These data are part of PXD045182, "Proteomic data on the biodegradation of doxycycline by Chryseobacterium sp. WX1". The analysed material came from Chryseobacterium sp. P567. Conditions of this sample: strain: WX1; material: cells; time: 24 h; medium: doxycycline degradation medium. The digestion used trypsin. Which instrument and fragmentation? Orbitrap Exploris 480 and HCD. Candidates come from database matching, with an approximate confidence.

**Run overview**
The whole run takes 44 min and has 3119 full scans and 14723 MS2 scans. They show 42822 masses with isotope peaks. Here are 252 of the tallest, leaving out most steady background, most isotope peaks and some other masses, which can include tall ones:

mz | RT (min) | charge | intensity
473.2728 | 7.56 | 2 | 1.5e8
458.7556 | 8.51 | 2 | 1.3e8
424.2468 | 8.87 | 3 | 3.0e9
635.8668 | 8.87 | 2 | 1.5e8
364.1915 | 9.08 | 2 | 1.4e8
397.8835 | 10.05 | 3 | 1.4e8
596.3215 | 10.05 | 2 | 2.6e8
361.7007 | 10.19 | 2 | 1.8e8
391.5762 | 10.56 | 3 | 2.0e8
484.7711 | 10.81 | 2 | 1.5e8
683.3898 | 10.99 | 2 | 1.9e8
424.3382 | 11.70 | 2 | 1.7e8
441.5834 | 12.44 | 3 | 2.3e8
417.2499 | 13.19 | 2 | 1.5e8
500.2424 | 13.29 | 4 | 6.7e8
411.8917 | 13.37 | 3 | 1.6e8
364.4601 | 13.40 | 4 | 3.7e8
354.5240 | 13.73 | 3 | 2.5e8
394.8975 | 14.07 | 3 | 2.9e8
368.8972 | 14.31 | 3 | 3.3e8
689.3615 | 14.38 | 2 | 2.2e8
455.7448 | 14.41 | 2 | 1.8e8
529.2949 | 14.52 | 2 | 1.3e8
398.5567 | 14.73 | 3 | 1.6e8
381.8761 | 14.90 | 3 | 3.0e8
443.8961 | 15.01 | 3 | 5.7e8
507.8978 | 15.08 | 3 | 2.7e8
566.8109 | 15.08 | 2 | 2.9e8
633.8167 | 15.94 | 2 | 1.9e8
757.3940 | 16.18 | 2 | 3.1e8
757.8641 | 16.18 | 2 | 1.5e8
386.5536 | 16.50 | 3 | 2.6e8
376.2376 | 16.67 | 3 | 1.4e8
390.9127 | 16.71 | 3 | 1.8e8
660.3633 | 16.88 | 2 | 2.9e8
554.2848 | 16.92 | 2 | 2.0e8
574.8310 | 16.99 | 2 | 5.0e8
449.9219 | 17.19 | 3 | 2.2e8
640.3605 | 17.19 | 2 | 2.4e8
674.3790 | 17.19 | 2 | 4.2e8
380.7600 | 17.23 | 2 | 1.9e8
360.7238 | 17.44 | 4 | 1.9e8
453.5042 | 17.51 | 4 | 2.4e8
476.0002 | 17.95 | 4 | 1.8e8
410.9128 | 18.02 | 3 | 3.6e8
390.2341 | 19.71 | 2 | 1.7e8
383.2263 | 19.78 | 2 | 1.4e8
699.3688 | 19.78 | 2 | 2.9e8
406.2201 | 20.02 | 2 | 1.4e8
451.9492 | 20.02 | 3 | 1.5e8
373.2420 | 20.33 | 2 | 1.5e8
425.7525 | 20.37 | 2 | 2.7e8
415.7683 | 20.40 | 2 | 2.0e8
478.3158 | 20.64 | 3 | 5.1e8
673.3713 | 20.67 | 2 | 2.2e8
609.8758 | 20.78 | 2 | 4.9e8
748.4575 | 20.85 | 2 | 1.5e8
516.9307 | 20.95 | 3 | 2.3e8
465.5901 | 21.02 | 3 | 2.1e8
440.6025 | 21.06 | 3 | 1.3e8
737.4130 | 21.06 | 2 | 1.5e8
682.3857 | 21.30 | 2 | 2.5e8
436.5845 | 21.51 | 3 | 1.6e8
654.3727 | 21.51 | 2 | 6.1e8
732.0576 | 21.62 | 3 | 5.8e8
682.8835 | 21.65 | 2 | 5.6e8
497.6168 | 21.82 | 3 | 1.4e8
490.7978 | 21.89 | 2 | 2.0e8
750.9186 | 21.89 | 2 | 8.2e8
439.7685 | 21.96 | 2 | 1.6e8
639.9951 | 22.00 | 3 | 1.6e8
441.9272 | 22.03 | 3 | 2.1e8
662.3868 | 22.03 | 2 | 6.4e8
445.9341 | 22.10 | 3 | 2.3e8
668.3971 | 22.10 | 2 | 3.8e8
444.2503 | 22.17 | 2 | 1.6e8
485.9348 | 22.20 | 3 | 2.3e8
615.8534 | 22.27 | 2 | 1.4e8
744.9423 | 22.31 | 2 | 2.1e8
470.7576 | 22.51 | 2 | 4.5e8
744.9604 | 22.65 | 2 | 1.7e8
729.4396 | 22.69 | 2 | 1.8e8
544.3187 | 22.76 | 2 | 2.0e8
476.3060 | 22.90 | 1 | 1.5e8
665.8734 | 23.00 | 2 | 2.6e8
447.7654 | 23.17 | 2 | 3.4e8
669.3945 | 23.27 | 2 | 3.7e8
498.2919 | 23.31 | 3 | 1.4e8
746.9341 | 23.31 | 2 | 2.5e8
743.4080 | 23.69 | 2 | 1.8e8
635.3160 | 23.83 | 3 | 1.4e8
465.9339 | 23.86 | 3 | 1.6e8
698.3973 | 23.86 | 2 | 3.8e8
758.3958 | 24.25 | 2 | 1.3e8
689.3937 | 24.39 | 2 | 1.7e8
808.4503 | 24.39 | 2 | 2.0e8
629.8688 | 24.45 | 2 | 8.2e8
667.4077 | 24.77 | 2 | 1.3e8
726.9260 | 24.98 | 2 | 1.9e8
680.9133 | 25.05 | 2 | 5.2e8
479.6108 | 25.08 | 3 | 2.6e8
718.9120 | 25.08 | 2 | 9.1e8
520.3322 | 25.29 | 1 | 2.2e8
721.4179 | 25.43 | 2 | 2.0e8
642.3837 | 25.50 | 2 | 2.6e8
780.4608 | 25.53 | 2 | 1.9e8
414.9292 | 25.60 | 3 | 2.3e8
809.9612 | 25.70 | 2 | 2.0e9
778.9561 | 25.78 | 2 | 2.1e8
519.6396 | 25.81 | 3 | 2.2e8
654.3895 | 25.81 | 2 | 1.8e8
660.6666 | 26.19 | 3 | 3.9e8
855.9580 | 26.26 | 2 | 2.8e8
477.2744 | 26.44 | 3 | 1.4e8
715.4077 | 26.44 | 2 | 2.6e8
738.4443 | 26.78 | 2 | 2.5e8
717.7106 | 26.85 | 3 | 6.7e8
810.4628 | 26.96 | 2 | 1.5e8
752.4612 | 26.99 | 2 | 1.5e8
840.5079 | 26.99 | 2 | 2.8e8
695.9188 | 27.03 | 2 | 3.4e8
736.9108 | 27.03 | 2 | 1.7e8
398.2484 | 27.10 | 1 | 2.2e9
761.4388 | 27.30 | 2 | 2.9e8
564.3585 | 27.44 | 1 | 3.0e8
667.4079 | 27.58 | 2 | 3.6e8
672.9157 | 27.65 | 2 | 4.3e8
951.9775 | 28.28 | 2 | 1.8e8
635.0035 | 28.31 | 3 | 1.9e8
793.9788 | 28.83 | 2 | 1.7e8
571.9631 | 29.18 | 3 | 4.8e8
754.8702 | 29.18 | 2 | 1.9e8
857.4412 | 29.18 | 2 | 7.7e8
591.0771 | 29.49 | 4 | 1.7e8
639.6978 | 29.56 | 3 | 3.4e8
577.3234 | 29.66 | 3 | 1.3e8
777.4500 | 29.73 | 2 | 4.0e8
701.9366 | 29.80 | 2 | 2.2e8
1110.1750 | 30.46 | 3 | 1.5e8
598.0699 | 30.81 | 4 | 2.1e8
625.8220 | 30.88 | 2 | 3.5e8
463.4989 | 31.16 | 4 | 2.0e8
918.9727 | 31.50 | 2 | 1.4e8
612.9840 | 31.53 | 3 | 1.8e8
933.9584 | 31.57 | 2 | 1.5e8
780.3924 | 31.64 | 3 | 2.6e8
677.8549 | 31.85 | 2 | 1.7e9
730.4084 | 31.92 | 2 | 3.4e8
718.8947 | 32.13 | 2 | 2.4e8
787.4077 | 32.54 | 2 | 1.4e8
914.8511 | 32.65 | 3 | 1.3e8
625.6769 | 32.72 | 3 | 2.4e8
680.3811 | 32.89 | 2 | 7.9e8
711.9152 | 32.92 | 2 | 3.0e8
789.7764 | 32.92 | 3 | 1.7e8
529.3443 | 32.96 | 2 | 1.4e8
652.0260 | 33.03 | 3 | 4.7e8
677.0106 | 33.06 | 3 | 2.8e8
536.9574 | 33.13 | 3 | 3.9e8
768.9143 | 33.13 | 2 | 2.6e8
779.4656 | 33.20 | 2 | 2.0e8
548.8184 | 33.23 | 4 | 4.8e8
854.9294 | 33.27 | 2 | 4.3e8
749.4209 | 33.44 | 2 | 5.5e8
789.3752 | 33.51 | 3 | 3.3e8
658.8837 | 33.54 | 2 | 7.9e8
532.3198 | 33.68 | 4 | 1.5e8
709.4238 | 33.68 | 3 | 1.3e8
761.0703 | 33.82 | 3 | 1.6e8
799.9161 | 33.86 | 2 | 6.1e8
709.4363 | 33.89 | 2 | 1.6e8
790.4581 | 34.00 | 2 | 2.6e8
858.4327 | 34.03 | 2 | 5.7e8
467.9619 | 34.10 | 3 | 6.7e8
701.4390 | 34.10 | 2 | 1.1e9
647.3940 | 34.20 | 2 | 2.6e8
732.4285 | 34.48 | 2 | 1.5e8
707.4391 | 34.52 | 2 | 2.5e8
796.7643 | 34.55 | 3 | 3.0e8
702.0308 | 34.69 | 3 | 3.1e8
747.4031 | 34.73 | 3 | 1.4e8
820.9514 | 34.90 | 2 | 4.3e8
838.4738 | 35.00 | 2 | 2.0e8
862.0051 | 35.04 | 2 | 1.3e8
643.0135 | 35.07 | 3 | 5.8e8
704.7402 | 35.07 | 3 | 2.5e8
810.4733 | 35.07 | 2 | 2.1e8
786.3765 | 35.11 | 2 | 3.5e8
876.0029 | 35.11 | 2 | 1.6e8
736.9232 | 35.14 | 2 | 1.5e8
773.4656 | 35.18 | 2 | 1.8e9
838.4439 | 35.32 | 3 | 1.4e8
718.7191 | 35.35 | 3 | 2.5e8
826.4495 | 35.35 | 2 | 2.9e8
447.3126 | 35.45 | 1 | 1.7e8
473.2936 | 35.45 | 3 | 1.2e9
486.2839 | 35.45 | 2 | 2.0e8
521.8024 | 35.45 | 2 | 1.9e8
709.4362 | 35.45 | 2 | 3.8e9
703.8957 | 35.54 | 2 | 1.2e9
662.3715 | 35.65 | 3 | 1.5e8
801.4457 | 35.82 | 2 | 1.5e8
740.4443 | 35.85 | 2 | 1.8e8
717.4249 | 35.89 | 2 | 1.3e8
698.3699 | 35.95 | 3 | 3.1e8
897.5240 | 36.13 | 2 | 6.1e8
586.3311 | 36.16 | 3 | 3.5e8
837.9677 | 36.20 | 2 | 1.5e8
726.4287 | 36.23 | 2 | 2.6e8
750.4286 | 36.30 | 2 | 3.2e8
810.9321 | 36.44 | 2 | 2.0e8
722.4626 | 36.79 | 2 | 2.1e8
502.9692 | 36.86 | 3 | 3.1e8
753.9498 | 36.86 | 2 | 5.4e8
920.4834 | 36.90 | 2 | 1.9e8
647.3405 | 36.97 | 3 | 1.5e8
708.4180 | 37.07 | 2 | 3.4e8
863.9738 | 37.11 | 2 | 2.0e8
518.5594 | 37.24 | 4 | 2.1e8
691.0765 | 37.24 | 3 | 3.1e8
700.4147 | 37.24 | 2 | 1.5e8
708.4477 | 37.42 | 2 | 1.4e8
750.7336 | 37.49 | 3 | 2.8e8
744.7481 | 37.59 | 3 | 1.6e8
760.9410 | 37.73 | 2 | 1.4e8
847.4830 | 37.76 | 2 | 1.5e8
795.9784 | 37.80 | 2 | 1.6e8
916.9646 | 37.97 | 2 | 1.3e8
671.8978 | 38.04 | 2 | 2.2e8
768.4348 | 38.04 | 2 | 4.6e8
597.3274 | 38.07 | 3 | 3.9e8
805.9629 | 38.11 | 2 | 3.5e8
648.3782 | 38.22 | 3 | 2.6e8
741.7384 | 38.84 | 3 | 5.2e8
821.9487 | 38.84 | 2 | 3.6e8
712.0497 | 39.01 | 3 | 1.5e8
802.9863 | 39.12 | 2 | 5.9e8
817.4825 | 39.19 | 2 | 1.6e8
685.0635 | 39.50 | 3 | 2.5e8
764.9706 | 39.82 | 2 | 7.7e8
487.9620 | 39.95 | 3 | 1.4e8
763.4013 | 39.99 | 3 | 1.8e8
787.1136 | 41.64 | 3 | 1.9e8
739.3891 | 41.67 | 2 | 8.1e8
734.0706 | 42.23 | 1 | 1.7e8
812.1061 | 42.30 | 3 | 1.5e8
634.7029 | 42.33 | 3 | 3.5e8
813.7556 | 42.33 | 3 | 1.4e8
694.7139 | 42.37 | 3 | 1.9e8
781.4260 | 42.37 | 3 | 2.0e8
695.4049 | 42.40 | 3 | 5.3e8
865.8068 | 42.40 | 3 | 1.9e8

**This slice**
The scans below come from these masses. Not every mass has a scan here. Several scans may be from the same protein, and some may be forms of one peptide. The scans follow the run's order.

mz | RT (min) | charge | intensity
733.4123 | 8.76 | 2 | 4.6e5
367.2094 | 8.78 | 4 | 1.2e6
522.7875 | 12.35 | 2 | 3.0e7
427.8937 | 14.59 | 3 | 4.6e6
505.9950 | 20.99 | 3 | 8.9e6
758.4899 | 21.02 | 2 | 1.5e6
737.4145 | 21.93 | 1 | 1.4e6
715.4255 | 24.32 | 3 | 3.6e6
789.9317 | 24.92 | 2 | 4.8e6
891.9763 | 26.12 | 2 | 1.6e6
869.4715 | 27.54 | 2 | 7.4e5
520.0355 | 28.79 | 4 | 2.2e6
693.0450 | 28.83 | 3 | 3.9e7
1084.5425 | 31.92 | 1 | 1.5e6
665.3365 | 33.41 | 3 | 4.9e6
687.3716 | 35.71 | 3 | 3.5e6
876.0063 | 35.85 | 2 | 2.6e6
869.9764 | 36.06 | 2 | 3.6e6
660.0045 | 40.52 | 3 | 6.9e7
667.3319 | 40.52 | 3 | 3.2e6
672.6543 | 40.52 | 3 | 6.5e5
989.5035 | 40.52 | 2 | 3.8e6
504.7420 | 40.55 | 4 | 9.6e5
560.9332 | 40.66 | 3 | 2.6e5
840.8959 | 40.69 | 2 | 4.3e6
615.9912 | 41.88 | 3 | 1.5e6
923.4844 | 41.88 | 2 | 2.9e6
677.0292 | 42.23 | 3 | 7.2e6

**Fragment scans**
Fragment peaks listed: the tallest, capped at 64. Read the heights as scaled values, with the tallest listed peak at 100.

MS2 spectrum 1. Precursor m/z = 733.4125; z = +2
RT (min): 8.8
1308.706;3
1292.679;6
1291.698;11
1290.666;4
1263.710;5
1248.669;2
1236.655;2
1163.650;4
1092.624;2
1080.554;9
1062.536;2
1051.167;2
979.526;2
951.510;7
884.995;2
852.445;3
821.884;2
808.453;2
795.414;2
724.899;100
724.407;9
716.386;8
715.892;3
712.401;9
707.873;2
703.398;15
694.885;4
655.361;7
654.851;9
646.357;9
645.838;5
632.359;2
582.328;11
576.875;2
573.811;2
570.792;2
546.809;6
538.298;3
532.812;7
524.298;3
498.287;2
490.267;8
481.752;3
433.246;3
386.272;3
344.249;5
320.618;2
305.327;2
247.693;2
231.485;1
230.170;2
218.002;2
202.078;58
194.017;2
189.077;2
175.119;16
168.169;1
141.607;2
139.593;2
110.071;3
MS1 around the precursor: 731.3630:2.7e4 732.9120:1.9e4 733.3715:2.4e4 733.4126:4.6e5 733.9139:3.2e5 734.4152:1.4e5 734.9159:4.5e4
Assignments: 175.12 y1 +R; 795.41 y7; 852.45 y8 +G; 951.51 y9 +V; 1080.55 y10 +E; 386.27 b1 +[+229.1629]-R; 433.25 b6 2+; 979.53 b7 +N; 490.27 b7 2+; 546.81 b8 2+ +L; 1163.65 b9 +A; 582.33 b9 2+; 1291.70 b10 +Q; 646.36 b10 2+; 1062.54 y10-H2O; 498.29 b2-NH3; 481.75 b7-NH3 2+; 538.30 b8-NH3 2+; 573.81 b9-NH3 2+; 1263.71 a10; 724.41 prec-H2O 2+; 724.90 prec-NH3 2+; 110.07 immonium H; 230.17 cleaved tag
Sequences that fit:
1) [+229.1629]-REVGHGNLAQR	99%
From: Polyribonucleotide nucleotidyltransferase (pnp, A0A411DQJ8, Chryseobacterium indologenes)

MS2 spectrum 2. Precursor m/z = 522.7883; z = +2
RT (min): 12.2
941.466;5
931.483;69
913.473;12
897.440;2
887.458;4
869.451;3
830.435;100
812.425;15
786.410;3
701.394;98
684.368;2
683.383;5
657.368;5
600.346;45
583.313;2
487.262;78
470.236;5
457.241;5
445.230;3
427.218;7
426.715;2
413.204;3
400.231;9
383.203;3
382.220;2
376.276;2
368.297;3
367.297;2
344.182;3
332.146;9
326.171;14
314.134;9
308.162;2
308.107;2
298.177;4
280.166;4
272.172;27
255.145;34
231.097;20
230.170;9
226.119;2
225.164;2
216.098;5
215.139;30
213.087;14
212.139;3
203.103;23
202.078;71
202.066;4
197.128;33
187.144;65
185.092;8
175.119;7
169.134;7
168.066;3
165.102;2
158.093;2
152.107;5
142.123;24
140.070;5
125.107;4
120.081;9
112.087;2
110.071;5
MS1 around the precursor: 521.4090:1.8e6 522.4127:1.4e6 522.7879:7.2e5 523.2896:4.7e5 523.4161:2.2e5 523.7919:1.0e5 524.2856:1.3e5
Assignments: 175.12 y1 +R; 272.17 y2 +P; 400.23 y3 +Q; 487.26 y4 +S; 600.35 y5 +I; 701.39 y6 +T; 830.44 y7 +E; 931.48 y8 +T; 215.14 b2 +IT; 344.18 b3 +E; 445.23 b4 +T; 158.09 y1-NH3; 255.15 y2-NH3; 382.22 y3-H2O; 383.20 y3-NH3; 470.24 y4-NH3; 683.38 y6-H2O; 684.37 y6-NH3; 812.43 y7-H2O; 913.47 y8-H2O; 457.24 y8-H2O 2+; 197.13 b2-H2O; 326.17 b3-H2O; 427.22 b4-H2O; 187.14 a2; 203.10 TE-CO internal; 213.09 TE-H2O internal; 216.10 SQ internal; 226.12 QP internal; 231.10 TE internal; 314.13 TET-H2O internal; 332.15 TET internal; 112.09 immonium R-NH3
Sequences that fit:
1) ITETISQPR	99%
From: Polyribonucleotide nucleotidyltransferase (pnp, A0A411DQJ8, Chryseobacterium indologenes)

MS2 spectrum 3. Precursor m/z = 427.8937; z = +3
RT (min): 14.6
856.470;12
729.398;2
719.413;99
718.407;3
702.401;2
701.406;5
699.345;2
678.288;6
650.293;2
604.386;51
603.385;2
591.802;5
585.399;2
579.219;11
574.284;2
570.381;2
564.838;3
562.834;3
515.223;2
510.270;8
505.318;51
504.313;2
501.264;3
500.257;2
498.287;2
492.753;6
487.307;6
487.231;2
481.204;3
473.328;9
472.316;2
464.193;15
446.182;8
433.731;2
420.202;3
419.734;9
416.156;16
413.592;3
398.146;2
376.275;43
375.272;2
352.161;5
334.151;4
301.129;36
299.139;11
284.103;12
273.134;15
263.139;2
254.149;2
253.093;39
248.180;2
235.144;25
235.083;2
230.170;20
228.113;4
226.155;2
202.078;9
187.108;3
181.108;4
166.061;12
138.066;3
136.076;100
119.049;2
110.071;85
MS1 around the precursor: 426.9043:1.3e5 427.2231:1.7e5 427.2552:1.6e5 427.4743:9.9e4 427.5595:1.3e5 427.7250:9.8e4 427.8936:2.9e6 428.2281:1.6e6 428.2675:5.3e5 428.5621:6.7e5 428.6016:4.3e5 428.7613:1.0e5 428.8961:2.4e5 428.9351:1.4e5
Assignments: 376.28 y1 +K[+229.1629]; 505.32 y2 +E; 604.39 y3 +V; 719.41 y4 +D; 856.47 y5 +H; 510.27 y6 2+ +Y; 591.80 y7 2+ +Y; 263.14 b2 +VY; 678.29 b5 +YHD; 487.31 y2-H2O; 701.41 y4-H2O; 419.73 y5-H2O 2+; 501.26 y6-H2O 2+; 235.14 a2; 650.29 a5; 253.09 HD internal; 273.13 YH-CO internal; 301.13 YH internal; 352.16 HDV internal; 416.16 YHD internal; 464.19 YYH internal; 481.20 HDVE internal; 515.22 YHDV internal; 579.22 YYHD internal; 110.07 immonium H; 136.08 immonium Y; 230.17 cleaved tag
Sequences that fit:
1) VYYHDVEK[+229.1629]	99%
From: Polyribonucleotide nucleotidyltransferase (pnp, A0A411DQJ8, Chryseobacterium indologenes)

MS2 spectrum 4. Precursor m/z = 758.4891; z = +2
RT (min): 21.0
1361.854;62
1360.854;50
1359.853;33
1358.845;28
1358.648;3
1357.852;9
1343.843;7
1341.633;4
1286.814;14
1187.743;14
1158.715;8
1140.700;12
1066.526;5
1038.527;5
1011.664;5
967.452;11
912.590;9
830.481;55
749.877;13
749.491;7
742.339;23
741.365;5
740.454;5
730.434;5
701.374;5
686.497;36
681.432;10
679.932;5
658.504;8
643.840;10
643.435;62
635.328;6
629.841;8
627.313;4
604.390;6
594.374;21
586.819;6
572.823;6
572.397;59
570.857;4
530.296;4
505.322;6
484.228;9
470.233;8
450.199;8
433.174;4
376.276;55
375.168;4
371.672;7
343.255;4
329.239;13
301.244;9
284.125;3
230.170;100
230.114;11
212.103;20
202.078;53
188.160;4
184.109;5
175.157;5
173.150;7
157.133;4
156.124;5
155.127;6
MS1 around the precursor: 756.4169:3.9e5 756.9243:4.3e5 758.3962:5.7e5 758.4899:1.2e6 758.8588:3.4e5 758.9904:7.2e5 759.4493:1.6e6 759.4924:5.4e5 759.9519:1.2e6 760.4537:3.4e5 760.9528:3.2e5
Assignments: 376.28 y1 +K[+229.1629]; 505.32 y2 +E; 604.39 y3 +V; 830.48 y5 +PE; 1187.74 y6 +K[+229.1629]; 594.37 y6 2+; 329.24 b1 +[+229.1629]-V; 686.50 b2 +K[+229.1629]; 912.59 b4 +PE; 1011.66 b5 +V; 1140.70 b6 +E; 570.86 b6 2+; 301.24 a1; 658.50 a2; 749.49 prec-H2O 2+; 230.17 cleaved tag
Sequences that fit:
1) [+229.1629]-VK[+229.1629]PEVEK[+229.1629]	90%
From: PglZ domain-containing protein (EU348_04975, A0A411DJM0, Chryseobacterium indologenes)

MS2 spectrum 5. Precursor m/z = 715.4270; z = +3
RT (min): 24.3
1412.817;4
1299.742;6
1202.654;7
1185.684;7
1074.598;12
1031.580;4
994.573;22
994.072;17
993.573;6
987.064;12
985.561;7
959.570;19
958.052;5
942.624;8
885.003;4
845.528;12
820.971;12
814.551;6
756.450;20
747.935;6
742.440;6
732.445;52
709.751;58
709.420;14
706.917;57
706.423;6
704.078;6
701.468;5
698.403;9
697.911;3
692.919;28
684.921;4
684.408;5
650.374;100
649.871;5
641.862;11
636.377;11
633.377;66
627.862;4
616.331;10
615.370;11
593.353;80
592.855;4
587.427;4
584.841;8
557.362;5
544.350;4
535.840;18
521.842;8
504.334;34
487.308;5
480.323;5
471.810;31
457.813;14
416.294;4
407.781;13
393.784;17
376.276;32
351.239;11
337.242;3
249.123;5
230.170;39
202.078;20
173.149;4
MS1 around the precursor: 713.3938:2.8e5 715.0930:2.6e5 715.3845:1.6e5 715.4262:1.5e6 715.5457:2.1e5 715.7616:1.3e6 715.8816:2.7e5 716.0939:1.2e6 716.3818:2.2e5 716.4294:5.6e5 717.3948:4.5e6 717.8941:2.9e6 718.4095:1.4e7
Assignments: 376.28 y1 +K[+229.1629]; 504.33 y2 +Q; 633.38 y3 +E; 732.45 y4 +V; 845.53 y5 +L; 959.57 y6 +N; 1074.60 y7 +D; 1202.65 y8 +Q; 587.43 b1 +[+229.1629]-K[+229.1629]; 701.47 b2 +N; 351.24 b2 2+; 814.55 b3 +L; 407.78 b3 2+; 471.81 b4 2+ +Q; 535.84 b5 2+ +Q; 593.35 b6 2+ +D; 1299.74 b7 +N; 650.37 b7 2+; 1412.82 b8 +L; 706.92 b8 2+; 756.45 b9 2+ +V; 820.97 b10 2+ +E; 885.00 b11 2+ +Q; 487.31 y2-NH3; 615.37 y3-H2O; 584.84 b6-NH3 2+; 641.86 b7-NH3 2+; 697.91 b8-H2O 2+; 698.40 b8-NH3 2+; 747.94 b9-NH3 2+; 709.42 prec-H2O 3+; 709.75 prec-NH3 3+; 230.17 cleaved tag
Sequences that fit:
1) [+229.1629]-K[+229.1629]NLQQDNLVEQK[+229.1629]	99%
From: PglZ domain-containing protein (EU348_04975, A0A411DJM0, Chryseobacterium indologenes)

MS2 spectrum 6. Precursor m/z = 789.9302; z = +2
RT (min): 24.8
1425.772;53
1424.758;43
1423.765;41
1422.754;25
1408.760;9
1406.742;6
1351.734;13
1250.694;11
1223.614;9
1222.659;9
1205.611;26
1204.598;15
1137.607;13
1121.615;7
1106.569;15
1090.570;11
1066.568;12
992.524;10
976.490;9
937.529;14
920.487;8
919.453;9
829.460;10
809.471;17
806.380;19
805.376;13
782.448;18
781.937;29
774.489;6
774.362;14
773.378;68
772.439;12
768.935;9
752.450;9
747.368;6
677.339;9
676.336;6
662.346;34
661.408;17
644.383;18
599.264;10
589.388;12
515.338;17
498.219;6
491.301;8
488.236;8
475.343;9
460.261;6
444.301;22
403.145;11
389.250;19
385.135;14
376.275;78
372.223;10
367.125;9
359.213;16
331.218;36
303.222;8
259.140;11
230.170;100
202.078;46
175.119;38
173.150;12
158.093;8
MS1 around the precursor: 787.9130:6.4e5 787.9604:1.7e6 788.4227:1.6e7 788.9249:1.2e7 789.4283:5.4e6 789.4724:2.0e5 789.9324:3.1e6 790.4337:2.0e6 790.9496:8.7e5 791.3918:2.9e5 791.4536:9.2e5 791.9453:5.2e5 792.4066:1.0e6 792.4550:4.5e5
Assignments: 376.28 y1 +K[+229.1629]; 491.30 y2 +D; 661.41 y4 +GI; 774.49 y5 +I; 359.21 b1 +[+229.1629]-E; 460.26 b2 +T; 676.34 b4 +SE; 805.38 b5 +E; 644.38 y4-NH3; 331.22 a1; 230.17 cleaved tag
Sequences that fit:
1) [+229.1629]-ETSEEIGIDK[+229.1629]	90%
From: CoA pyrophosphatase (EG352_20410, A0A4U8VTJ2, Chryseobacterium indologenes)

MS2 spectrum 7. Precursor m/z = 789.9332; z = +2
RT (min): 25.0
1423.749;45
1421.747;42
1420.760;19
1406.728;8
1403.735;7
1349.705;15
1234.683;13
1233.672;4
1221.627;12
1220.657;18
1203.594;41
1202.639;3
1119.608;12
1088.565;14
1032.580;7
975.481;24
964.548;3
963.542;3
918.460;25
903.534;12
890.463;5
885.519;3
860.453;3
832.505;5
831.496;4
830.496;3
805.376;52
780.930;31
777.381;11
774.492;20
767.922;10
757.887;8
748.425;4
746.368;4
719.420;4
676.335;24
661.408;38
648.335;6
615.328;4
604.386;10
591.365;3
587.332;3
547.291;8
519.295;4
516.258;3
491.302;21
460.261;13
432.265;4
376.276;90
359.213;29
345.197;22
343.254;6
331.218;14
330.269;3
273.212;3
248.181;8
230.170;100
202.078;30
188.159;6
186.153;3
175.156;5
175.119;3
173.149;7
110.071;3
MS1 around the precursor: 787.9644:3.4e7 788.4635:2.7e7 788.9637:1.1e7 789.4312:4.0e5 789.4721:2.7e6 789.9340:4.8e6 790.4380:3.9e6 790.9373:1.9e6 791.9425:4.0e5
The same precursor as scan 6 and at about the same time. Shared peaks include that scan's b1, b2, b4, b5, y1, y2, y4 and y5.
Assignments: 376.28 y1 +K[+229.1629]; 491.30 y2 +D; 604.39 y3 +I; 661.41 y4 +G; 774.49 y5 +I; 903.53 y6 +E; 1032.58 y7 +E; 1119.61 y8 +S; 1220.66 y9 +T; 359.21 b1 +[+229.1629]-E; 460.26 b2 +T; 547.29 b3 +S; 676.34 b4 +E; 805.38 b5 +E; 918.46 b6 +I; 975.48 b7 +G; 1088.57 b8 +I; 1203.59 b9 +D; 885.52 y6-H2O; 1202.64 y9-H2O; 331.22 a1; 432.27 a2; 519.30 a3; 648.34 a4; 777.38 a5; 890.46 a6; 780.93 prec-H2O 2+; 230.17 cleaved tag
Sequences that fit:
1) [+229.1629]-ETSEEIGIDK[+229.1629]	99%
From: CoA pyrophosphatase (EG352_20410, A0A4U8VTJ2, Chryseobacterium indologenes)

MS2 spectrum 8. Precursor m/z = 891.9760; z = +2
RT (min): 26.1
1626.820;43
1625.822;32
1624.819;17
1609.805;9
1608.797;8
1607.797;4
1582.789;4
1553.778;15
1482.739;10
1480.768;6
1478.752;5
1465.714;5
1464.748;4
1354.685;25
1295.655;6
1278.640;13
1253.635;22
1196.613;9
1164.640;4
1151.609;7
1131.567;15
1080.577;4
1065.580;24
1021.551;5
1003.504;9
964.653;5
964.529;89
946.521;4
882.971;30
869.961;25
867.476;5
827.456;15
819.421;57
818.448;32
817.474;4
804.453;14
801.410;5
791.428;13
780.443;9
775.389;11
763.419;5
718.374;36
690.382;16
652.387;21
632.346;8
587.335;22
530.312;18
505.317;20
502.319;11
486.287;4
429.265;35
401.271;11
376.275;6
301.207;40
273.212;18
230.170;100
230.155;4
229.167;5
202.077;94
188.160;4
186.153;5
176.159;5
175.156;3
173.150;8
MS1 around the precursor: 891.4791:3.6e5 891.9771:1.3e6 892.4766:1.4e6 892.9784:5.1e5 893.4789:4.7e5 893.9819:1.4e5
Assignments: 505.32 y2 +K[+229.1629]E; 652.39 y3 +F; 780.44 y4 +Q; 867.48 y5 +S; 964.53 y6 +P; 1065.58 y7 +T; 1196.61 y8 +M; 1253.64 y9 +G; 1354.69 y10 +T; 1482.74 y11 +Q; 301.21 b1 +[+229.1629]-A; 429.27 b2 +Q; 530.31 b3 +T; 587.34 b4 +G; 718.37 b5 +M; 819.42 b6 +T; 1003.50 b8 +PS; 1131.57 b9 +Q; 1278.64 b10 +F; 818.45 b11 2+ +K[+229.1629]; 763.42 y4-NH3; 946.52 y6-H2O; 1465.71 y11-NH3; 801.41 b6-H2O; 273.21 a1; 401.27 a2; 502.32 a3; 690.38 a5; 791.43 a6; 882.97 prec-H2O 2+; 817.47 PSQFK[+229.1629] internal; 230.17 cleaved tag
Sequences that fit:
1) [+229.1629]-AQTGMTPSQFK[+229.1629]E	99%
From: Helix-turn-helix domain-containing protein (EU348_04280, A0A411DJ73, Chryseobacterium indologenes)

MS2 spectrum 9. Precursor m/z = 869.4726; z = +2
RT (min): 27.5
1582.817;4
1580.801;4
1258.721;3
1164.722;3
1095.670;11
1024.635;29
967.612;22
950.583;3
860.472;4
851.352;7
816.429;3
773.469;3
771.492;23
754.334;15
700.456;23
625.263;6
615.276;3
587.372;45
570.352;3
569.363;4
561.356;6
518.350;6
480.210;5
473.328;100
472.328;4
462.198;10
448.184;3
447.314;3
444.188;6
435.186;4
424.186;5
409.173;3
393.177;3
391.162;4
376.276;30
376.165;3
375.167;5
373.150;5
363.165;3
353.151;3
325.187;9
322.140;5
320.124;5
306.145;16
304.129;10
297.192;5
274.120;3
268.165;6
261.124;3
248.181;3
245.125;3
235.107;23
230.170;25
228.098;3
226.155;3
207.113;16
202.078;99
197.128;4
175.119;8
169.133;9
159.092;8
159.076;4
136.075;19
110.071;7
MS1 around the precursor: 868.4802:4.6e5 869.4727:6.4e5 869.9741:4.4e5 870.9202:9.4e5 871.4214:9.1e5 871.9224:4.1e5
Assignments: 376.28 y1 +K[+229.1629]; 473.33 y2 +P; 587.37 y3 +N; 700.46 y4 +I; 771.49 y5 +A; 967.61 y7 +PV; 1024.64 y8 +G; 1095.67 y9 +A; 235.11 b2 +AY; 306.15 b3 +A; 393.18 b4 +S; 480.21 b5 +S; 569.36 y3-H2O; 950.58 y7-NH3; 375.17 b4-H2O; 462.20 b5-H2O; 625.26 b6-H2O; 207.11 a2; 860.47 prec-H2O 2+; 159.08 AS internal; 169.13 PV-CO internal; 197.13 PV internal; 268.17 PVA internal; 304.13 YAS-H2O internal; 322.14 YAS internal; 325.19 INP internal; 409.17 YASS internal; 136.08 immonium Y; 230.17 cleaved tag
Sequences that fit:
1) AYASSYAGPVAINPK[+229.1629]	99%
From: YncE family protein (EU348_12570, A0A411DNP5, Chryseobacterium indologenes)

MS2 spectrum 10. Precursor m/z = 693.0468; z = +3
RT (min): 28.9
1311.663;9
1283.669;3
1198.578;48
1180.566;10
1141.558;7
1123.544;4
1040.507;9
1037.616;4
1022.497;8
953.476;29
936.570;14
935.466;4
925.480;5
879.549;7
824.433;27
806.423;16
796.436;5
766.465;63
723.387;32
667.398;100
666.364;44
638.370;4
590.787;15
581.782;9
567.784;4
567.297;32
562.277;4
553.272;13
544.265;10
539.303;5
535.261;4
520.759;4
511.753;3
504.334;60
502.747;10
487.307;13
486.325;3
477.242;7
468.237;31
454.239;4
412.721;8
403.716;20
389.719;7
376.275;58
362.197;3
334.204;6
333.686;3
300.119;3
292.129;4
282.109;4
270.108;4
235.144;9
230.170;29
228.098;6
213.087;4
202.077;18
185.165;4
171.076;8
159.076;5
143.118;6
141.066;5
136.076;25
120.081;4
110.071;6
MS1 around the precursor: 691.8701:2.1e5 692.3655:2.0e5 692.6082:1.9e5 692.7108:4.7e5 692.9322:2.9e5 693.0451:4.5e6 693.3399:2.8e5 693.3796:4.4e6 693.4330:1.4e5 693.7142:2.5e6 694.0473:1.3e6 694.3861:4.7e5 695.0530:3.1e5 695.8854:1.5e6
Assignments: 376.28 y1 +K[+229.1629]; 504.33 y2 +Q; 667.40 y3 +Y; 334.20 y3 2+; 766.47 y4 +V; 879.55 y5 +I; 936.57 y6 +G; 1037.62 y7 +T; 567.30 b3 +[+229.1629]-SSY; 666.36 b4 +V; 723.39 b5 +G; 824.43 b6 +T; 953.48 b7 +E; 1040.51 b8 +S; 1141.56 b9 +T; 1198.58 b10 +G; 1311.66 b11 +I; 486.33 y2-H2O; 487.31 y2-NH3; 806.42 b6-H2O; 935.47 b7-H2O; 1022.50 b8-H2O; 1123.54 b9-H2O; 1180.57 b10-H2O; 539.30 a3; 638.37 a4; 796.44 a6; 925.48 a7; 1283.67 a11; 141.07 GT-H2O internal; 159.08 GT internal; 292.13 YQ internal; 136.08 immonium Y; 230.17 cleaved tag
Sequences that fit:
1) [+229.1629]-SSYVGTESTGIVYQK[+229.1629]	99%
From: Hypoxanthine phosphoribosyltransferase (EG352_20885, A0A1Z3VXB9, Chryseobacterium indologenes)

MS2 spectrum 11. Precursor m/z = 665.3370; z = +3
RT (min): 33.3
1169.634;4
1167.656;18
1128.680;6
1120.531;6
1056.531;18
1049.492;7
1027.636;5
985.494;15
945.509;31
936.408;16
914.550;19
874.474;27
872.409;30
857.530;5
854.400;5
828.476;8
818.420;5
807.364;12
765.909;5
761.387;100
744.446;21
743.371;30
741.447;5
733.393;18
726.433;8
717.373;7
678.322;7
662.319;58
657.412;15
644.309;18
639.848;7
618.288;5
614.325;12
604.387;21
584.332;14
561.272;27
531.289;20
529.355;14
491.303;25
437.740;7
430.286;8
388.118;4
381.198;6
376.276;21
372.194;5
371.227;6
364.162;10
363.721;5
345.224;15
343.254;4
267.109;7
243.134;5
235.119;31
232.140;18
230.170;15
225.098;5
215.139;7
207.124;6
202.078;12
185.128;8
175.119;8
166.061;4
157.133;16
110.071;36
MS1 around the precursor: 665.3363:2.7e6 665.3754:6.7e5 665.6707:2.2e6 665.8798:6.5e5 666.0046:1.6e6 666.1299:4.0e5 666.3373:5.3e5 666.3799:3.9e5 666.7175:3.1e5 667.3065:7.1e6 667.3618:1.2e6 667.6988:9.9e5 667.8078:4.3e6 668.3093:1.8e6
Assignments: 175.12 y1 +R; 232.14 y2 +G; 345.22 y3 +I; 531.29 y5 +GE; 678.32 y6 +M[+15.9949]; 807.36 y7 +E; 936.41 y8 +E; 1049.49 y9 +I; 1120.53 y10 +A; 717.37 y13 2+ +TVI; 561.27 b3 +[+229.1629]-DTD; 662.32 b4 +T; 761.39 b5 +V; 874.47 b6 +I; 945.51 b7 +A; 614.33 y6-CH4SO; 872.41 y8-CH4SO; 985.49 y9-CH4SO; 1056.53 y10-CH4SO; 644.31 b4-H2O; 743.37 b5-H2O; 1169.63 b9-H2O; 733.39 a5; 157.13 IA-CO internal; 185.13 IA internal; 215.14 IE-CO internal; 243.13 IE internal; 230.17 cleaved tag
Sequences that fit:
1) [+229.1629]-DTDTVIAIEEM[+15.9949]GEIGR	99%
From: Polyribonucleotide nucleotidyltransferase (pnp, A0A411DQJ8, Chryseobacterium indologenes)

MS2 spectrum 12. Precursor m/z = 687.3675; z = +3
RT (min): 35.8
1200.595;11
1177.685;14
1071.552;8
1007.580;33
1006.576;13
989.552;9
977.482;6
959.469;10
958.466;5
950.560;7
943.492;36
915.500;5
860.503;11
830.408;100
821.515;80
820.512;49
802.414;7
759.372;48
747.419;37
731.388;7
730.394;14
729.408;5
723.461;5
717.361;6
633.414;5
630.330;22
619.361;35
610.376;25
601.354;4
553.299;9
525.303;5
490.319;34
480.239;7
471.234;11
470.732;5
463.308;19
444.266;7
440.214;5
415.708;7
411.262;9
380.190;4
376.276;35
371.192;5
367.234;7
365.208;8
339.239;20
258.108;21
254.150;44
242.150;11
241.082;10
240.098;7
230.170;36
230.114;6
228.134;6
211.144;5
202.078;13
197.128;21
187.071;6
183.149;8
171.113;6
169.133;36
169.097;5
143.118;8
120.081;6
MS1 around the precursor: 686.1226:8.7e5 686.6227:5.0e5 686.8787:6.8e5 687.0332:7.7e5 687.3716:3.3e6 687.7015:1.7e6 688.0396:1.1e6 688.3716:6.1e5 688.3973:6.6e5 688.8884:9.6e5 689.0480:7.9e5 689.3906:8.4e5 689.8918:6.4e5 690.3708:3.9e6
Assignments: 376.28 y1 +K[+229.1629]; 490.32 y2 +N; 619.36 y3 +E; 747.42 y4 +Q; 860.50 y5 +I; 989.55 y6 +E; 444.27 b2 +[+229.1629]-VD; 630.33 b4 +AN[+0.9840]; 759.37 b5 +E; 830.41 b6 +A; 943.49 b7 +I; 1071.55 b8 +Q; 1200.60 b9 +E; 601.35 y3-H2O; 729.41 y4-H2O; 730.39 y4-NH3; 365.21 y4-H2O 2+; 802.41 a6; 915.50 a7; 371.19 IQE internal; 230.17 cleaved tag
Sequences that fit:
1) [+229.1629]-VDAN[+0.9840]EAIQEIQENK[+229.1629]	98%
From: Type VI secretion system contractile sheath small subunit (EU348_16565, A0A411DQP1, Chryseobacterium indologenes)

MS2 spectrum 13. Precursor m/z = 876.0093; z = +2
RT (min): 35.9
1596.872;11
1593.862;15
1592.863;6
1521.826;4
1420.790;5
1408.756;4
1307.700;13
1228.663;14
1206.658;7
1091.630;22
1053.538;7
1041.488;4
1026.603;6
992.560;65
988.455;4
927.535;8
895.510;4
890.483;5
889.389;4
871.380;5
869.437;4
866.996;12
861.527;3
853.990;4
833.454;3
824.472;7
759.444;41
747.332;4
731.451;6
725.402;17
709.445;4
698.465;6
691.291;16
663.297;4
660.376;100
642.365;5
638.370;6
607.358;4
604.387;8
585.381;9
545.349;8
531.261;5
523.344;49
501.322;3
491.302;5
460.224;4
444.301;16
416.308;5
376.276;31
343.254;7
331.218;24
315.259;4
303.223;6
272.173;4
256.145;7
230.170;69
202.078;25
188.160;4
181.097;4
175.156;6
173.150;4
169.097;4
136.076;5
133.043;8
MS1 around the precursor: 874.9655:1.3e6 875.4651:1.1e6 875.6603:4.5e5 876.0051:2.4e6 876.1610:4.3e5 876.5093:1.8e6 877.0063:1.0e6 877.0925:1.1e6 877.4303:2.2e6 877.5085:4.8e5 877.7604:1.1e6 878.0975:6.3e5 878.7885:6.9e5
Assignments: 376.28 y1 +K[+229.1629]; 523.34 y2 +F; 638.37 y3 +D; 725.40 y4 +S; 824.47 y5 +V; 895.51 y6 +A; 992.56 y7 +P; 1091.63 y8 +V; 1206.66 y9 +D; 1307.70 y10 +T; 1420.79 y11 +I; 331.22 b1 +[+229.1629]-T; 444.30 b2 +I; 545.35 b3 +T; 660.38 b4 +D; 759.44 b5 +V; 927.54 b7 +PA; 1026.60 b8 +V; 1228.66 b10 +SD; 642.37 b4-H2O; 303.22 a1; 416.31 a2; 731.45 a5; 867.00 prec-H2O 2+; 169.10 PA internal; 230.17 cleaved tag
Sequences that fit:
1) [+229.1629]-TITDVPAVSDFK[+229.1629]	90%
From: TonB-dependent receptor (EU348_00040, A0A411DH30, Chryseobacterium indologenes)

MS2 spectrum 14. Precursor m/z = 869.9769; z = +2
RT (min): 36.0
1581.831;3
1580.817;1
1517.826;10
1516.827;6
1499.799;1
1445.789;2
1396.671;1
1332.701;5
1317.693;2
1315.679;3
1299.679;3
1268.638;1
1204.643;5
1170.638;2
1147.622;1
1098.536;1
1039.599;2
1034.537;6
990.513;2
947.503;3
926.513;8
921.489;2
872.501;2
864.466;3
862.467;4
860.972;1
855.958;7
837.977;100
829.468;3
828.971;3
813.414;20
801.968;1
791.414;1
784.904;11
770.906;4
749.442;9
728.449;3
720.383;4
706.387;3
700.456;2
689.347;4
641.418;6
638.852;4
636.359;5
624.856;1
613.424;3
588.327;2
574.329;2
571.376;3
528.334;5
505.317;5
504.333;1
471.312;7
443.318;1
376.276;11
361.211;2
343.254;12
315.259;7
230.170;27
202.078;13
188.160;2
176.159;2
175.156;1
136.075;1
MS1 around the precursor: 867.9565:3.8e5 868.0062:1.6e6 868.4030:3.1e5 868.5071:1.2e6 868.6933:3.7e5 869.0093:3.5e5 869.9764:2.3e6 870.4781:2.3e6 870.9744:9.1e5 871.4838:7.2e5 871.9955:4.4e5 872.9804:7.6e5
Assignments: 376.28 y1 +K[+229.1629]; 505.32 y2 +E; 636.36 y3 +M; 749.44 y4 +I; 864.47 y5 +D; 1098.54 y7 +SM[+15.9949]; 1268.64 y9 +GL; 343.25 b1 +[+229.1629]-I; 471.31 b2 +Q; 528.33 b3 +G; 641.42 b4 +L; 728.45 b5 +S; 990.51 b7 +M[+15.9949]D; 947.50 y6-CH4SO; 1034.54 y7-CH4SO; 1147.62 y8-CH4SO; 1204.64 y9-CH4SO; 1332.70 y10-CH4SO; 926.51 b7-CH4SO; 1039.60 b8-CH4SO; 1170.64 b9-CH4SO; 1299.68 b10-CH4SO; 315.26 a1; 443.32 a2; 613.42 a4; 700.46 a5; 837.98 prec-CH4SO 2+; 860.97 prec-H2O 2+; 230.17 cleaved tag
Sequences that fit:
1) [+229.1629]-IQGLSM[+15.9949]DIMEK[+229.1629]	99%
From: Polyribonucleotide nucleotidyltransferase (pnp, A0A411DQJ8, Chryseobacterium indologenes)

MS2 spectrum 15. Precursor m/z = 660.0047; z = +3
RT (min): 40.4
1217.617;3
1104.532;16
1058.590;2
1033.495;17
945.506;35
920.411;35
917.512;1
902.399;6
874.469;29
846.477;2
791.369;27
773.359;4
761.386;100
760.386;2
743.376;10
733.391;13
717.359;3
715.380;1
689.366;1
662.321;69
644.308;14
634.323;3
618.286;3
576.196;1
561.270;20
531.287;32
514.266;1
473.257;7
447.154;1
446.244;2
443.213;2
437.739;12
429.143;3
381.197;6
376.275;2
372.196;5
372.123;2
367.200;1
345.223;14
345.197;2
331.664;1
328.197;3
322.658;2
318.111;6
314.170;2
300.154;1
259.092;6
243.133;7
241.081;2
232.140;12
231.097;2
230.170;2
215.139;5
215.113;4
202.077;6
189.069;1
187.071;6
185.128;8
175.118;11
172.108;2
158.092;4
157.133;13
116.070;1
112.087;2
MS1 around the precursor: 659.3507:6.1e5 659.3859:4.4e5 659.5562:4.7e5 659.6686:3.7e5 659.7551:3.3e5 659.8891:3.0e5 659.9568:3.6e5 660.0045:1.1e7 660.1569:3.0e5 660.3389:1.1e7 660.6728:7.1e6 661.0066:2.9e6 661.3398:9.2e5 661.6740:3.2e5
Relative to scan 11, the neutral mass is about 16.00 Da lighter. Recurring here: that scan's b4, b5, b6, b7, y1, y2, y3 and y5. Shifted by that mass: scan 11's y7 to 791.37, y8 to 920.41, y9 to 1033.50, y10 to 1104.53.
Assignments: 175.12 y1 +R; 232.14 y2 +G; 345.22 y3 +I; 531.29 y5 +GE; 331.66 y6 2+ +M; 791.37 y7 +E; 920.41 y8 +E; 1033.50 y9 +I; 1104.53 y10 +A; 1217.62 y11 +I; 345.20 b1 +[+229.1629]-D; 446.24 b2 +T; 561.27 b3 +D; 662.32 b4 +T; 761.39 b5 +V; 874.47 b6 +I; 945.51 b7 +A; 1058.59 b8 +I; 158.09 y1-NH3; 215.11 y2-NH3; 328.20 y3-NH3; 514.27 y5-NH3; 773.36 y7-H2O; 902.40 y8-H2O; 644.31 b4-H2O; 743.38 b5-H2O; 634.32 a4; 733.39 a5; 846.48 a6; 917.51 a7; 157.13 IA-CO internal; 185.13 IA internal; 187.07 GE internal; 189.07 MG internal; 215.14 IE-CO internal; 231.10 EE-CO internal; 241.08 EE-H2O internal; 243.13 IE internal; 259.09 EE internal; 300.15 GEI internal; 314.17 AIE internal; 318.11 EMG internal; 443.21 AIEE internal; 447.15 EEMG internal; 112.09 immonium R-NH3; 230.17 cleaved tag
Sequences that fit:
1) [+229.1629]-DTDTVIAIEEMGEIGR	99%
From: Polyribonucleotide nucleotidyltransferase (pnp, A0A411DQJ8, Chryseobacterium indologenes)

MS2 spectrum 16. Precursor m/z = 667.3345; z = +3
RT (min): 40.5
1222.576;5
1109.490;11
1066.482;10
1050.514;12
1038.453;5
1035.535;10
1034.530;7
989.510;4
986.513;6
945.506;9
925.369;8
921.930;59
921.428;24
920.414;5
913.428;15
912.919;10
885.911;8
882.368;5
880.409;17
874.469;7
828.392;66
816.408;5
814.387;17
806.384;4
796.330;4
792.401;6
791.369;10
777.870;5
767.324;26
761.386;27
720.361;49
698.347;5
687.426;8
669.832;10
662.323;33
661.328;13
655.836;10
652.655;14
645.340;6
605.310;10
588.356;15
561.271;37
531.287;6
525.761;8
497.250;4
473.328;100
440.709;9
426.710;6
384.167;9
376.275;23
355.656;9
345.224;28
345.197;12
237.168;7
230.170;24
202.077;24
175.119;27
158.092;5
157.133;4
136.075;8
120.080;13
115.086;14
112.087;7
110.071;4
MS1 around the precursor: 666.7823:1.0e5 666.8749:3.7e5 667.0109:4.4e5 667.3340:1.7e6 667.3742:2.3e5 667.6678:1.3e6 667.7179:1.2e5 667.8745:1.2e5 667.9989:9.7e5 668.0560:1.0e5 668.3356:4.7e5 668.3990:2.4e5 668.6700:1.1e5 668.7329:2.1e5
Against scan 15, the neutral mass is about 21.99 Da heavier. Recurring here: scan 15's b4, b5, b6, b7, y1, y3, y5 and y7.
Assignments: 175.12 y1 +R; 345.22 y3 +IG; 531.29 y5 +GE; 791.37 y7 +EM; 669.83 y12 2+; 720.36 y13 2+ +T; 777.87 y14 2+ +D; 828.39 y15 2+ +T; 345.20 b1 +[+229.1629]-D; 561.27 b3 +TD; 662.32 b4 +T; 761.39 b5 +V; 874.47 b6 +I; 945.51 b7 +A; 158.09 y1-NH3; 925.37 y8-NH3; 1038.45 y9-NH3; 1109.49 y10-NH3; 1222.58 y11-NH3; 661.33 prec-H2O 3+; 112.09 immonium R-NH3; 230.17 cleaved tag
Sequences that fit:
1) [+229.1629]-DTDTVIAIEEMGEIGR, carrying a sodium ion in place of a proton (+21.982 Da) at an undetermined site	90%
From: Polyribonucleotide nucleotidyltransferase (pnp, A0A411DQJ8, Chryseobacterium indologenes)

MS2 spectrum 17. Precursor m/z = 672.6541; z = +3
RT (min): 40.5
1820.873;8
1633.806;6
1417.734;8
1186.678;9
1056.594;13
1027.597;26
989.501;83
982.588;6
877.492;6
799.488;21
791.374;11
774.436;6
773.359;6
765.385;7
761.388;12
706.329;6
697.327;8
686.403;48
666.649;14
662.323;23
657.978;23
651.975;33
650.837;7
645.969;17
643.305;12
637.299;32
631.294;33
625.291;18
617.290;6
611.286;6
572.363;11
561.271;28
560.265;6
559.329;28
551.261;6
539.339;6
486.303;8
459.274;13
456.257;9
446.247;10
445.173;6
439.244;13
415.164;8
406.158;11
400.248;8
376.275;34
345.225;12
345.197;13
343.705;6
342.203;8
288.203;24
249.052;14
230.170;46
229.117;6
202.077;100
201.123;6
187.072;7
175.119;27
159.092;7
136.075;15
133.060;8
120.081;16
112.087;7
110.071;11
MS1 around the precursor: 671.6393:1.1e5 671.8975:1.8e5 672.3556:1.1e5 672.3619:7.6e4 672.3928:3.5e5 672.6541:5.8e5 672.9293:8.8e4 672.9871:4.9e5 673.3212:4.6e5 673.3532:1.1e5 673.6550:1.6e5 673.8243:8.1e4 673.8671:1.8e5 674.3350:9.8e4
Relative to scan 15, this peptide measures about 37.95 Da heavier. The peaks in common include scan 15's b1, b2, b3, b4, b5, y1 and y3.
Assignments: 175.12 y1 +R; 345.23 y3 +IG; 415.16 y7 2+; 345.20 b1 +[+229.1629]-D; 446.25 b2 +T; 561.27 b3 +D; 662.32 b4 +T; 761.39 b5 +V; 456.26 y4-H2O; 406.16 y7-H2O 2+; 666.65 prec-H2O 3+; 112.09 immonium R-NH3; 230.17 cleaved tag
Sequences that fit:
1) [+229.1629]-DTDTVIAIEEMGEIGR + a calcium ion in place of two protons (+37.947 Da) (site open)	90%
From: Polyribonucleotide nucleotidyltransferase (pnp, A0A411DQJ8, Chryseobacterium indologenes)

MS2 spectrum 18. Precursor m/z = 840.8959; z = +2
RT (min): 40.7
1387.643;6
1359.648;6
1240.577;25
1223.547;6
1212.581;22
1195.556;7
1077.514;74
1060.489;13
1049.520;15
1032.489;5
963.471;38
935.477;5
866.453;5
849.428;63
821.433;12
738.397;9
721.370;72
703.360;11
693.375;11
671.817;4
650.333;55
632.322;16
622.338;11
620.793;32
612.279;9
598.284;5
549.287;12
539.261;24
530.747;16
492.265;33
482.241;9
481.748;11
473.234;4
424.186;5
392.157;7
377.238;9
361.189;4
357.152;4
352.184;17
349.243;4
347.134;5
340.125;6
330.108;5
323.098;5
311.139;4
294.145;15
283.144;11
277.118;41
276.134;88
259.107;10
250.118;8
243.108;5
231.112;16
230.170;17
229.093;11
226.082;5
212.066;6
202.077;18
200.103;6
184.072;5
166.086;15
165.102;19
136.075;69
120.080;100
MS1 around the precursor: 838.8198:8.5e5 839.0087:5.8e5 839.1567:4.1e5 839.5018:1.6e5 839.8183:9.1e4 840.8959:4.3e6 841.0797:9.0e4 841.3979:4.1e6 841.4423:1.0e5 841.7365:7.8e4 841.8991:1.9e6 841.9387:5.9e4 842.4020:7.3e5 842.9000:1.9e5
Assignments: 166.09 y1 +F; 294.15 y2 +Q; 377.24 b1 +[+229.1629]-F; 492.27 b2 +D; 549.29 b3 +G; 650.33 b4 +T; 721.37 b5 +A; 849.43 b6 +Q; 963.47 b7 +N; 1077.51 b8 +N; 1240.58 b9 +Y; 1387.64 b10 +F; 276.13 y2-H2O; 277.12 y2-NH3; 424.19 y3-NH3; 632.32 b4-H2O; 703.36 b5-H2O; 1060.49 b8-NH3; 1223.55 b9-NH3; 349.24 a1; 622.34 a4; 693.38 a5; 821.43 a6; 935.48 a7; 1049.52 a8; 1212.58 a9; 1359.65 a10; 200.10 AQ internal; 229.09 NN internal; 243.11 QN internal; 283.14 YF-CO internal; 311.14 YF internal; 357.15 QNN internal; 392.16 NNY internal; 120.08 immonium F; 136.08 immonium Y; 230.17 cleaved tag
Sequences that fit:
1) [+229.1629]-FDGTAQNNYFQF	99%
From: TonB-dependent receptor (EU348_00040, A0A411DH30, Chryseobacterium indologenes)

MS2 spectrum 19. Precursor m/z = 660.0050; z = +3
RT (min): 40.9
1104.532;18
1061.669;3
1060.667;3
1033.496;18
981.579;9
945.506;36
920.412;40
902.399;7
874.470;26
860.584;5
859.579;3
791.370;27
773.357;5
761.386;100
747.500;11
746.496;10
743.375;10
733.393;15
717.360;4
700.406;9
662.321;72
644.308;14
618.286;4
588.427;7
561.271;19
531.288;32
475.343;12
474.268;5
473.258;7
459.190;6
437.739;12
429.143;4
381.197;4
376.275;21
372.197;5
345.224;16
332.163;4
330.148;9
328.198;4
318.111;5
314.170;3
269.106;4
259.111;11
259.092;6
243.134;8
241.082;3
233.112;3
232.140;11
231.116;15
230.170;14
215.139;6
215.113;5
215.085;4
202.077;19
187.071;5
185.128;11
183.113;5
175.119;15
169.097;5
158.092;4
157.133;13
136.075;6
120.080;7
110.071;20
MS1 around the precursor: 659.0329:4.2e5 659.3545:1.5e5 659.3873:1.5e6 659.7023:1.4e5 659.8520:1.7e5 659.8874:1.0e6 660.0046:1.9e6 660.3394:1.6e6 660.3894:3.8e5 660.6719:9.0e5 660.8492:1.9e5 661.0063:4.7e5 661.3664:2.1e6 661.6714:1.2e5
Same precursor as scan 15. Shared peaks include that scan's y1, y2, y3, y5, y7, y8, y9 and y10.
Assignments: 175.12 y1 +R; 232.14 y2 +G; 345.22 y3 +I; 474.27 y4 +E; 531.29 y5 +G; 791.37 y7 +EM; 920.41 y8 +E; 1033.50 y9 +I; 1104.53 y10 +A; 561.27 b3 +[+229.1629]-DTD; 662.32 b4 +T; 761.39 b5 +V; 874.47 b6 +I; 945.51 b7 +A; 158.09 y1-NH3; 215.11 y2-NH3; 328.20 y3-NH3; 773.36 y7-H2O; 902.40 y8-H2O; 644.31 b4-H2O; 743.38 b5-H2O; 733.39 a5; 157.13 IA-CO internal; 185.13 IA internal; 187.07 GE internal; 215.14 IE-CO internal; 241.08 EE-H2O internal; 243.13 IE internal; 259.09 EE internal; 314.17 AIE internal; 318.11 EMG internal; 230.17 cleaved tag
Sequences that fit:
1) [+229.1629]-DTDTVIAIEEMGEIGR	99%
From: Polyribonucleotide nucleotidyltransferase (pnp, A0A411DQJ8, Chryseobacterium indologenes)

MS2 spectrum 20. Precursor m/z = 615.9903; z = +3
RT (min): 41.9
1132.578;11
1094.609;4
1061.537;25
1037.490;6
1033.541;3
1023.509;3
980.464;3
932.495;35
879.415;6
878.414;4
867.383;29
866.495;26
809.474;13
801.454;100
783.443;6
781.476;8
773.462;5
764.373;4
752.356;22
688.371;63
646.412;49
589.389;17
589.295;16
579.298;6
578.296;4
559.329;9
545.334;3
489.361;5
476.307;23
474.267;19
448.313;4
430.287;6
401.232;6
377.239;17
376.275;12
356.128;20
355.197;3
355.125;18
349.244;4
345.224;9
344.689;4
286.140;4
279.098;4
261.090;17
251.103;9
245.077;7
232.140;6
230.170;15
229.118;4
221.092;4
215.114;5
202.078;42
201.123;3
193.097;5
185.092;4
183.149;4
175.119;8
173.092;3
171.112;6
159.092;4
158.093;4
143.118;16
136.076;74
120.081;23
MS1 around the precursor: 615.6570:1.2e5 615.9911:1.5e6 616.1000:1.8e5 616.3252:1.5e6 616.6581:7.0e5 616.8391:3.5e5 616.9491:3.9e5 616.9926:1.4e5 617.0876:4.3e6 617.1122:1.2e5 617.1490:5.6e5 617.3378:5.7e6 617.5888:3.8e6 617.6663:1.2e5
Assignments: 175.12 y1 +R; 232.14 y2 +G; 345.22 y3 +L; 474.27 y4 +E; 589.30 y5 +D; 752.36 y6 +Y; 867.38 y7 +D; 980.46 y8 +L; 1037.49 y9 +G; 377.24 b1 +[+229.1629]-F; 476.31 b2 +V; 589.39 b3 +L; 646.41 b4 +G; 809.47 b5 +Y; 866.50 b6 +G; 1094.61 b8 +LD; 158.09 y1-NH3; 215.11 y2-NH3; 349.24 a1; 448.31 a2; 781.48 a5; 143.12 LG-CO internal; 171.11 LG internal; 193.10 GY-CO internal; 201.12 LD-CO internal; 221.09 GY internal; 229.12 LD internal; 245.08 DE internal; 251.10 DY-CO internal; 279.10 DY internal; 286.14 GLD internal; 120.08 immonium F; 136.08 immonium Y; 230.17 cleaved tag
Sequences that fit:
1) [+229.1629]-FVLGYGLDYDELGR	99%
From: Hypoxanthine phosphoribosyltransferase (EG352_20885, A0A1Z3VXB9, Chryseobacterium indologenes)

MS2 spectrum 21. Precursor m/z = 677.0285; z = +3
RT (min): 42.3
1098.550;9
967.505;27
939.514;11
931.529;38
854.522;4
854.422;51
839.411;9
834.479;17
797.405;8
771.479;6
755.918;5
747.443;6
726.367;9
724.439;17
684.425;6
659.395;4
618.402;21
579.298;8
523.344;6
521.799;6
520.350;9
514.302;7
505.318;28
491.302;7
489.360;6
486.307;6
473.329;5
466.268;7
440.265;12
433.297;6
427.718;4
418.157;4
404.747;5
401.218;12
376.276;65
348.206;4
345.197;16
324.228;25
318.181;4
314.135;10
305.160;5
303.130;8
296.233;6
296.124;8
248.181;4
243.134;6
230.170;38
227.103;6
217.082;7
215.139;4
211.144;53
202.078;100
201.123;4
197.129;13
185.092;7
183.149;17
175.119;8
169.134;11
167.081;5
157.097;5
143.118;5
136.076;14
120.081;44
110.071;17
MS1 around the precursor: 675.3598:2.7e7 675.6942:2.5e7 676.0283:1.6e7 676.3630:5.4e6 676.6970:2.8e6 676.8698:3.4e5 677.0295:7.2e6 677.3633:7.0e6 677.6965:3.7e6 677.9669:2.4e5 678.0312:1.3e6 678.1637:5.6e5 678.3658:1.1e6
Assignments: 376.28 y1 +K[+229.1629]; 505.32 y2 +E; 618.40 y3 +I; 747.44 y4 +E; 834.48 y5 +S; 931.53 y6 +P; 466.27 y6 2+; 345.20 b1 +[+229.1629]-N[+0.9840]; 579.30 b3 +SF; 726.37 b4 +F; 797.41 b5 +A; 854.42 b6 +G; 967.51 b7 +L; 1098.55 b8 +M; 939.51 a7; 296.12 PSE-H2O internal; 314.14 PSE internal; 120.08 immonium F; 230.17 cleaved tag
Sequences that fit:
1) [+229.1629]-N[+0.9840]SFFAGLMPSEIEK[+229.1629]	99%
From: PglZ domain-containing protein (EU348_04975, A0A411DJM0, Chryseobacterium indologenes)

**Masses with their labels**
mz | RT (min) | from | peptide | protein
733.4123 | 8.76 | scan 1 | [+229.1629]-REVGHGNLAQR | pnp
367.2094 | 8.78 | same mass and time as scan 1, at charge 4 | [+229.1629]-REVGHGNLAQR | pnp
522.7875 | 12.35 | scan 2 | ITETISQPR | pnp
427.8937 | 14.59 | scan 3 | VYYHDVEK[+229.1629] | pnp
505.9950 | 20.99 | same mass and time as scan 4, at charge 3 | [+229.1629]-VK[+229.1629]PEVEK[+229.1629] | PglZ domain-containing protein (A0A411DJM0)
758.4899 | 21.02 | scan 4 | [+229.1629]-VK[+229.1629]PEVEK[+229.1629] | PglZ domain-containing protein (A0A411DJM0)
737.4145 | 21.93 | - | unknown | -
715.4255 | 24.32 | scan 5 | [+229.1629]-K[+229.1629]NLQQDNLVEQK[+229.1629] | PglZ domain-containing protein (A0A411DJM0)
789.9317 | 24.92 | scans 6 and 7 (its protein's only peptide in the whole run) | [+229.1629]-ETSEEIGIDK[+229.1629] | CoA pyrophosphatase (A0A4U8VTJ2) (rests on one peptide)
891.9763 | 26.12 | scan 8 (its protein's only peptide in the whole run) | [+229.1629]-AQTGMTPSQFK[+229.1629]E | Helix-turn-helix domain-containing protein (A0A411DJ73) (rests on one peptide)
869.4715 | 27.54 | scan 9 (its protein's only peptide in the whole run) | AYASSYAGPVAINPK[+229.1629] | YncE family protein (A0A411DNP5) (rests on one peptide)
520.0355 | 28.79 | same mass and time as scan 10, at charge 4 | [+229.1629]-SSYVGTESTGIVYQK[+229.1629] | Hypoxanthine phosphoribosyltransferase (A0A1Z3VXB9)
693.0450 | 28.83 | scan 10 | [+229.1629]-SSYVGTESTGIVYQK[+229.1629] | Hypoxanthine phosphoribosyltransferase (A0A1Z3VXB9)
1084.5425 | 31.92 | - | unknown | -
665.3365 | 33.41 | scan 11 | [+229.1629]-DTDTVIAIEEM[+15.9949]GEIGR | pnp
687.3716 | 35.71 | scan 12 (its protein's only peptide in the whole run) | [+229.1629]-VDAN[+0.9840]EAIQEIQENK[+229.1629] | Type VI secretion system contractile sheath small subunit (A0A411DQP1) (rests on one peptide)
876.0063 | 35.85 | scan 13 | [+229.1629]-TITDVPAVSDFK[+229.1629] | TonB-dependent receptor (A0A411DH30)
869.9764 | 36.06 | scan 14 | [+229.1629]-IQGLSM[+15.9949]DIMEK[+229.1629] | pnp
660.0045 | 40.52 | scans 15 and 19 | [+229.1629]-DTDTVIAIEEMGEIGR | pnp
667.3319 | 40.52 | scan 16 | [+229.1629]-DTDTVIAIEEMGEIGR + a sodium ion in place of a proton (+21.982 Da) (site open) | pnp
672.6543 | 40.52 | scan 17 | [+229.1629]-DTDTVIAIEEMGEIGR with a calcium ion in place of two protons (+37.947 Da); the site is not settled | pnp
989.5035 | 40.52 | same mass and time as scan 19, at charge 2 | [+229.1629]-DTDTVIAIEEMGEIGR | pnp
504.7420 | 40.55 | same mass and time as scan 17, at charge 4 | [+229.1629]-DTDTVIAIEEMGEIGR + a calcium ion in place of two protons (+37.947 Da) (site open) | pnp
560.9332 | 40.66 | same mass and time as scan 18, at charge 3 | [+229.1629]-FDGTAQNNYFQF | TonB-dependent receptor (A0A411DH30)
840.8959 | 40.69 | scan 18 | [+229.1629]-FDGTAQNNYFQF | TonB-dependent receptor (A0A411DH30)
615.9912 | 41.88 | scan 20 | [+229.1629]-FVLGYGLDYDELGR | Hypoxanthine phosphoribosyltransferase (A0A1Z3VXB9)
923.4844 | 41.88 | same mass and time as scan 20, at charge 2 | [+229.1629]-FVLGYGLDYDELGR | Hypoxanthine phosphoribosyltransferase (A0A1Z3VXB9)
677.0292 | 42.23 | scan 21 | [+229.1629]-N[+0.9840]SFFAGLMPSEIEK[+229.1629] | PglZ domain-containing protein (A0A411DJM0)

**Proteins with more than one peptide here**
- Scans 1, 2, 3, 11, 14, 15, 16, 17 and 19: 5 peptides of Polyribonucleotide nucleotidyltransferase (pnp, A0A411DQJ8, Chryseobacterium indologenes). These scans cover residues 303-310, 407-417, 519-529, 545-553 and 590-605 of its 751 residues.
- Scans 4, 5 and 21: 3 peptides of PglZ domain-containing protein (EU348_04975, A0A411DJM0, Chryseobacterium indologenes). These scans cover residues 116-127, 218-224 and 272-285 of its 514 residues.
- Scans 10 and 20: 2 peptides of Hypoxanthine phosphoribosyltransferase (EG352_20885, A0A1Z3VXB9, Chryseobacterium indologenes). These scans cover residues 72-86 and 156-169 of its 184 residues.
- Scans 13 and 18: 2 peptides of TonB-dependent receptor (EU348_00040, A0A411DH30, Chryseobacterium indologenes). These scans cover residues 67-78 and 91-102 of its 587 residues.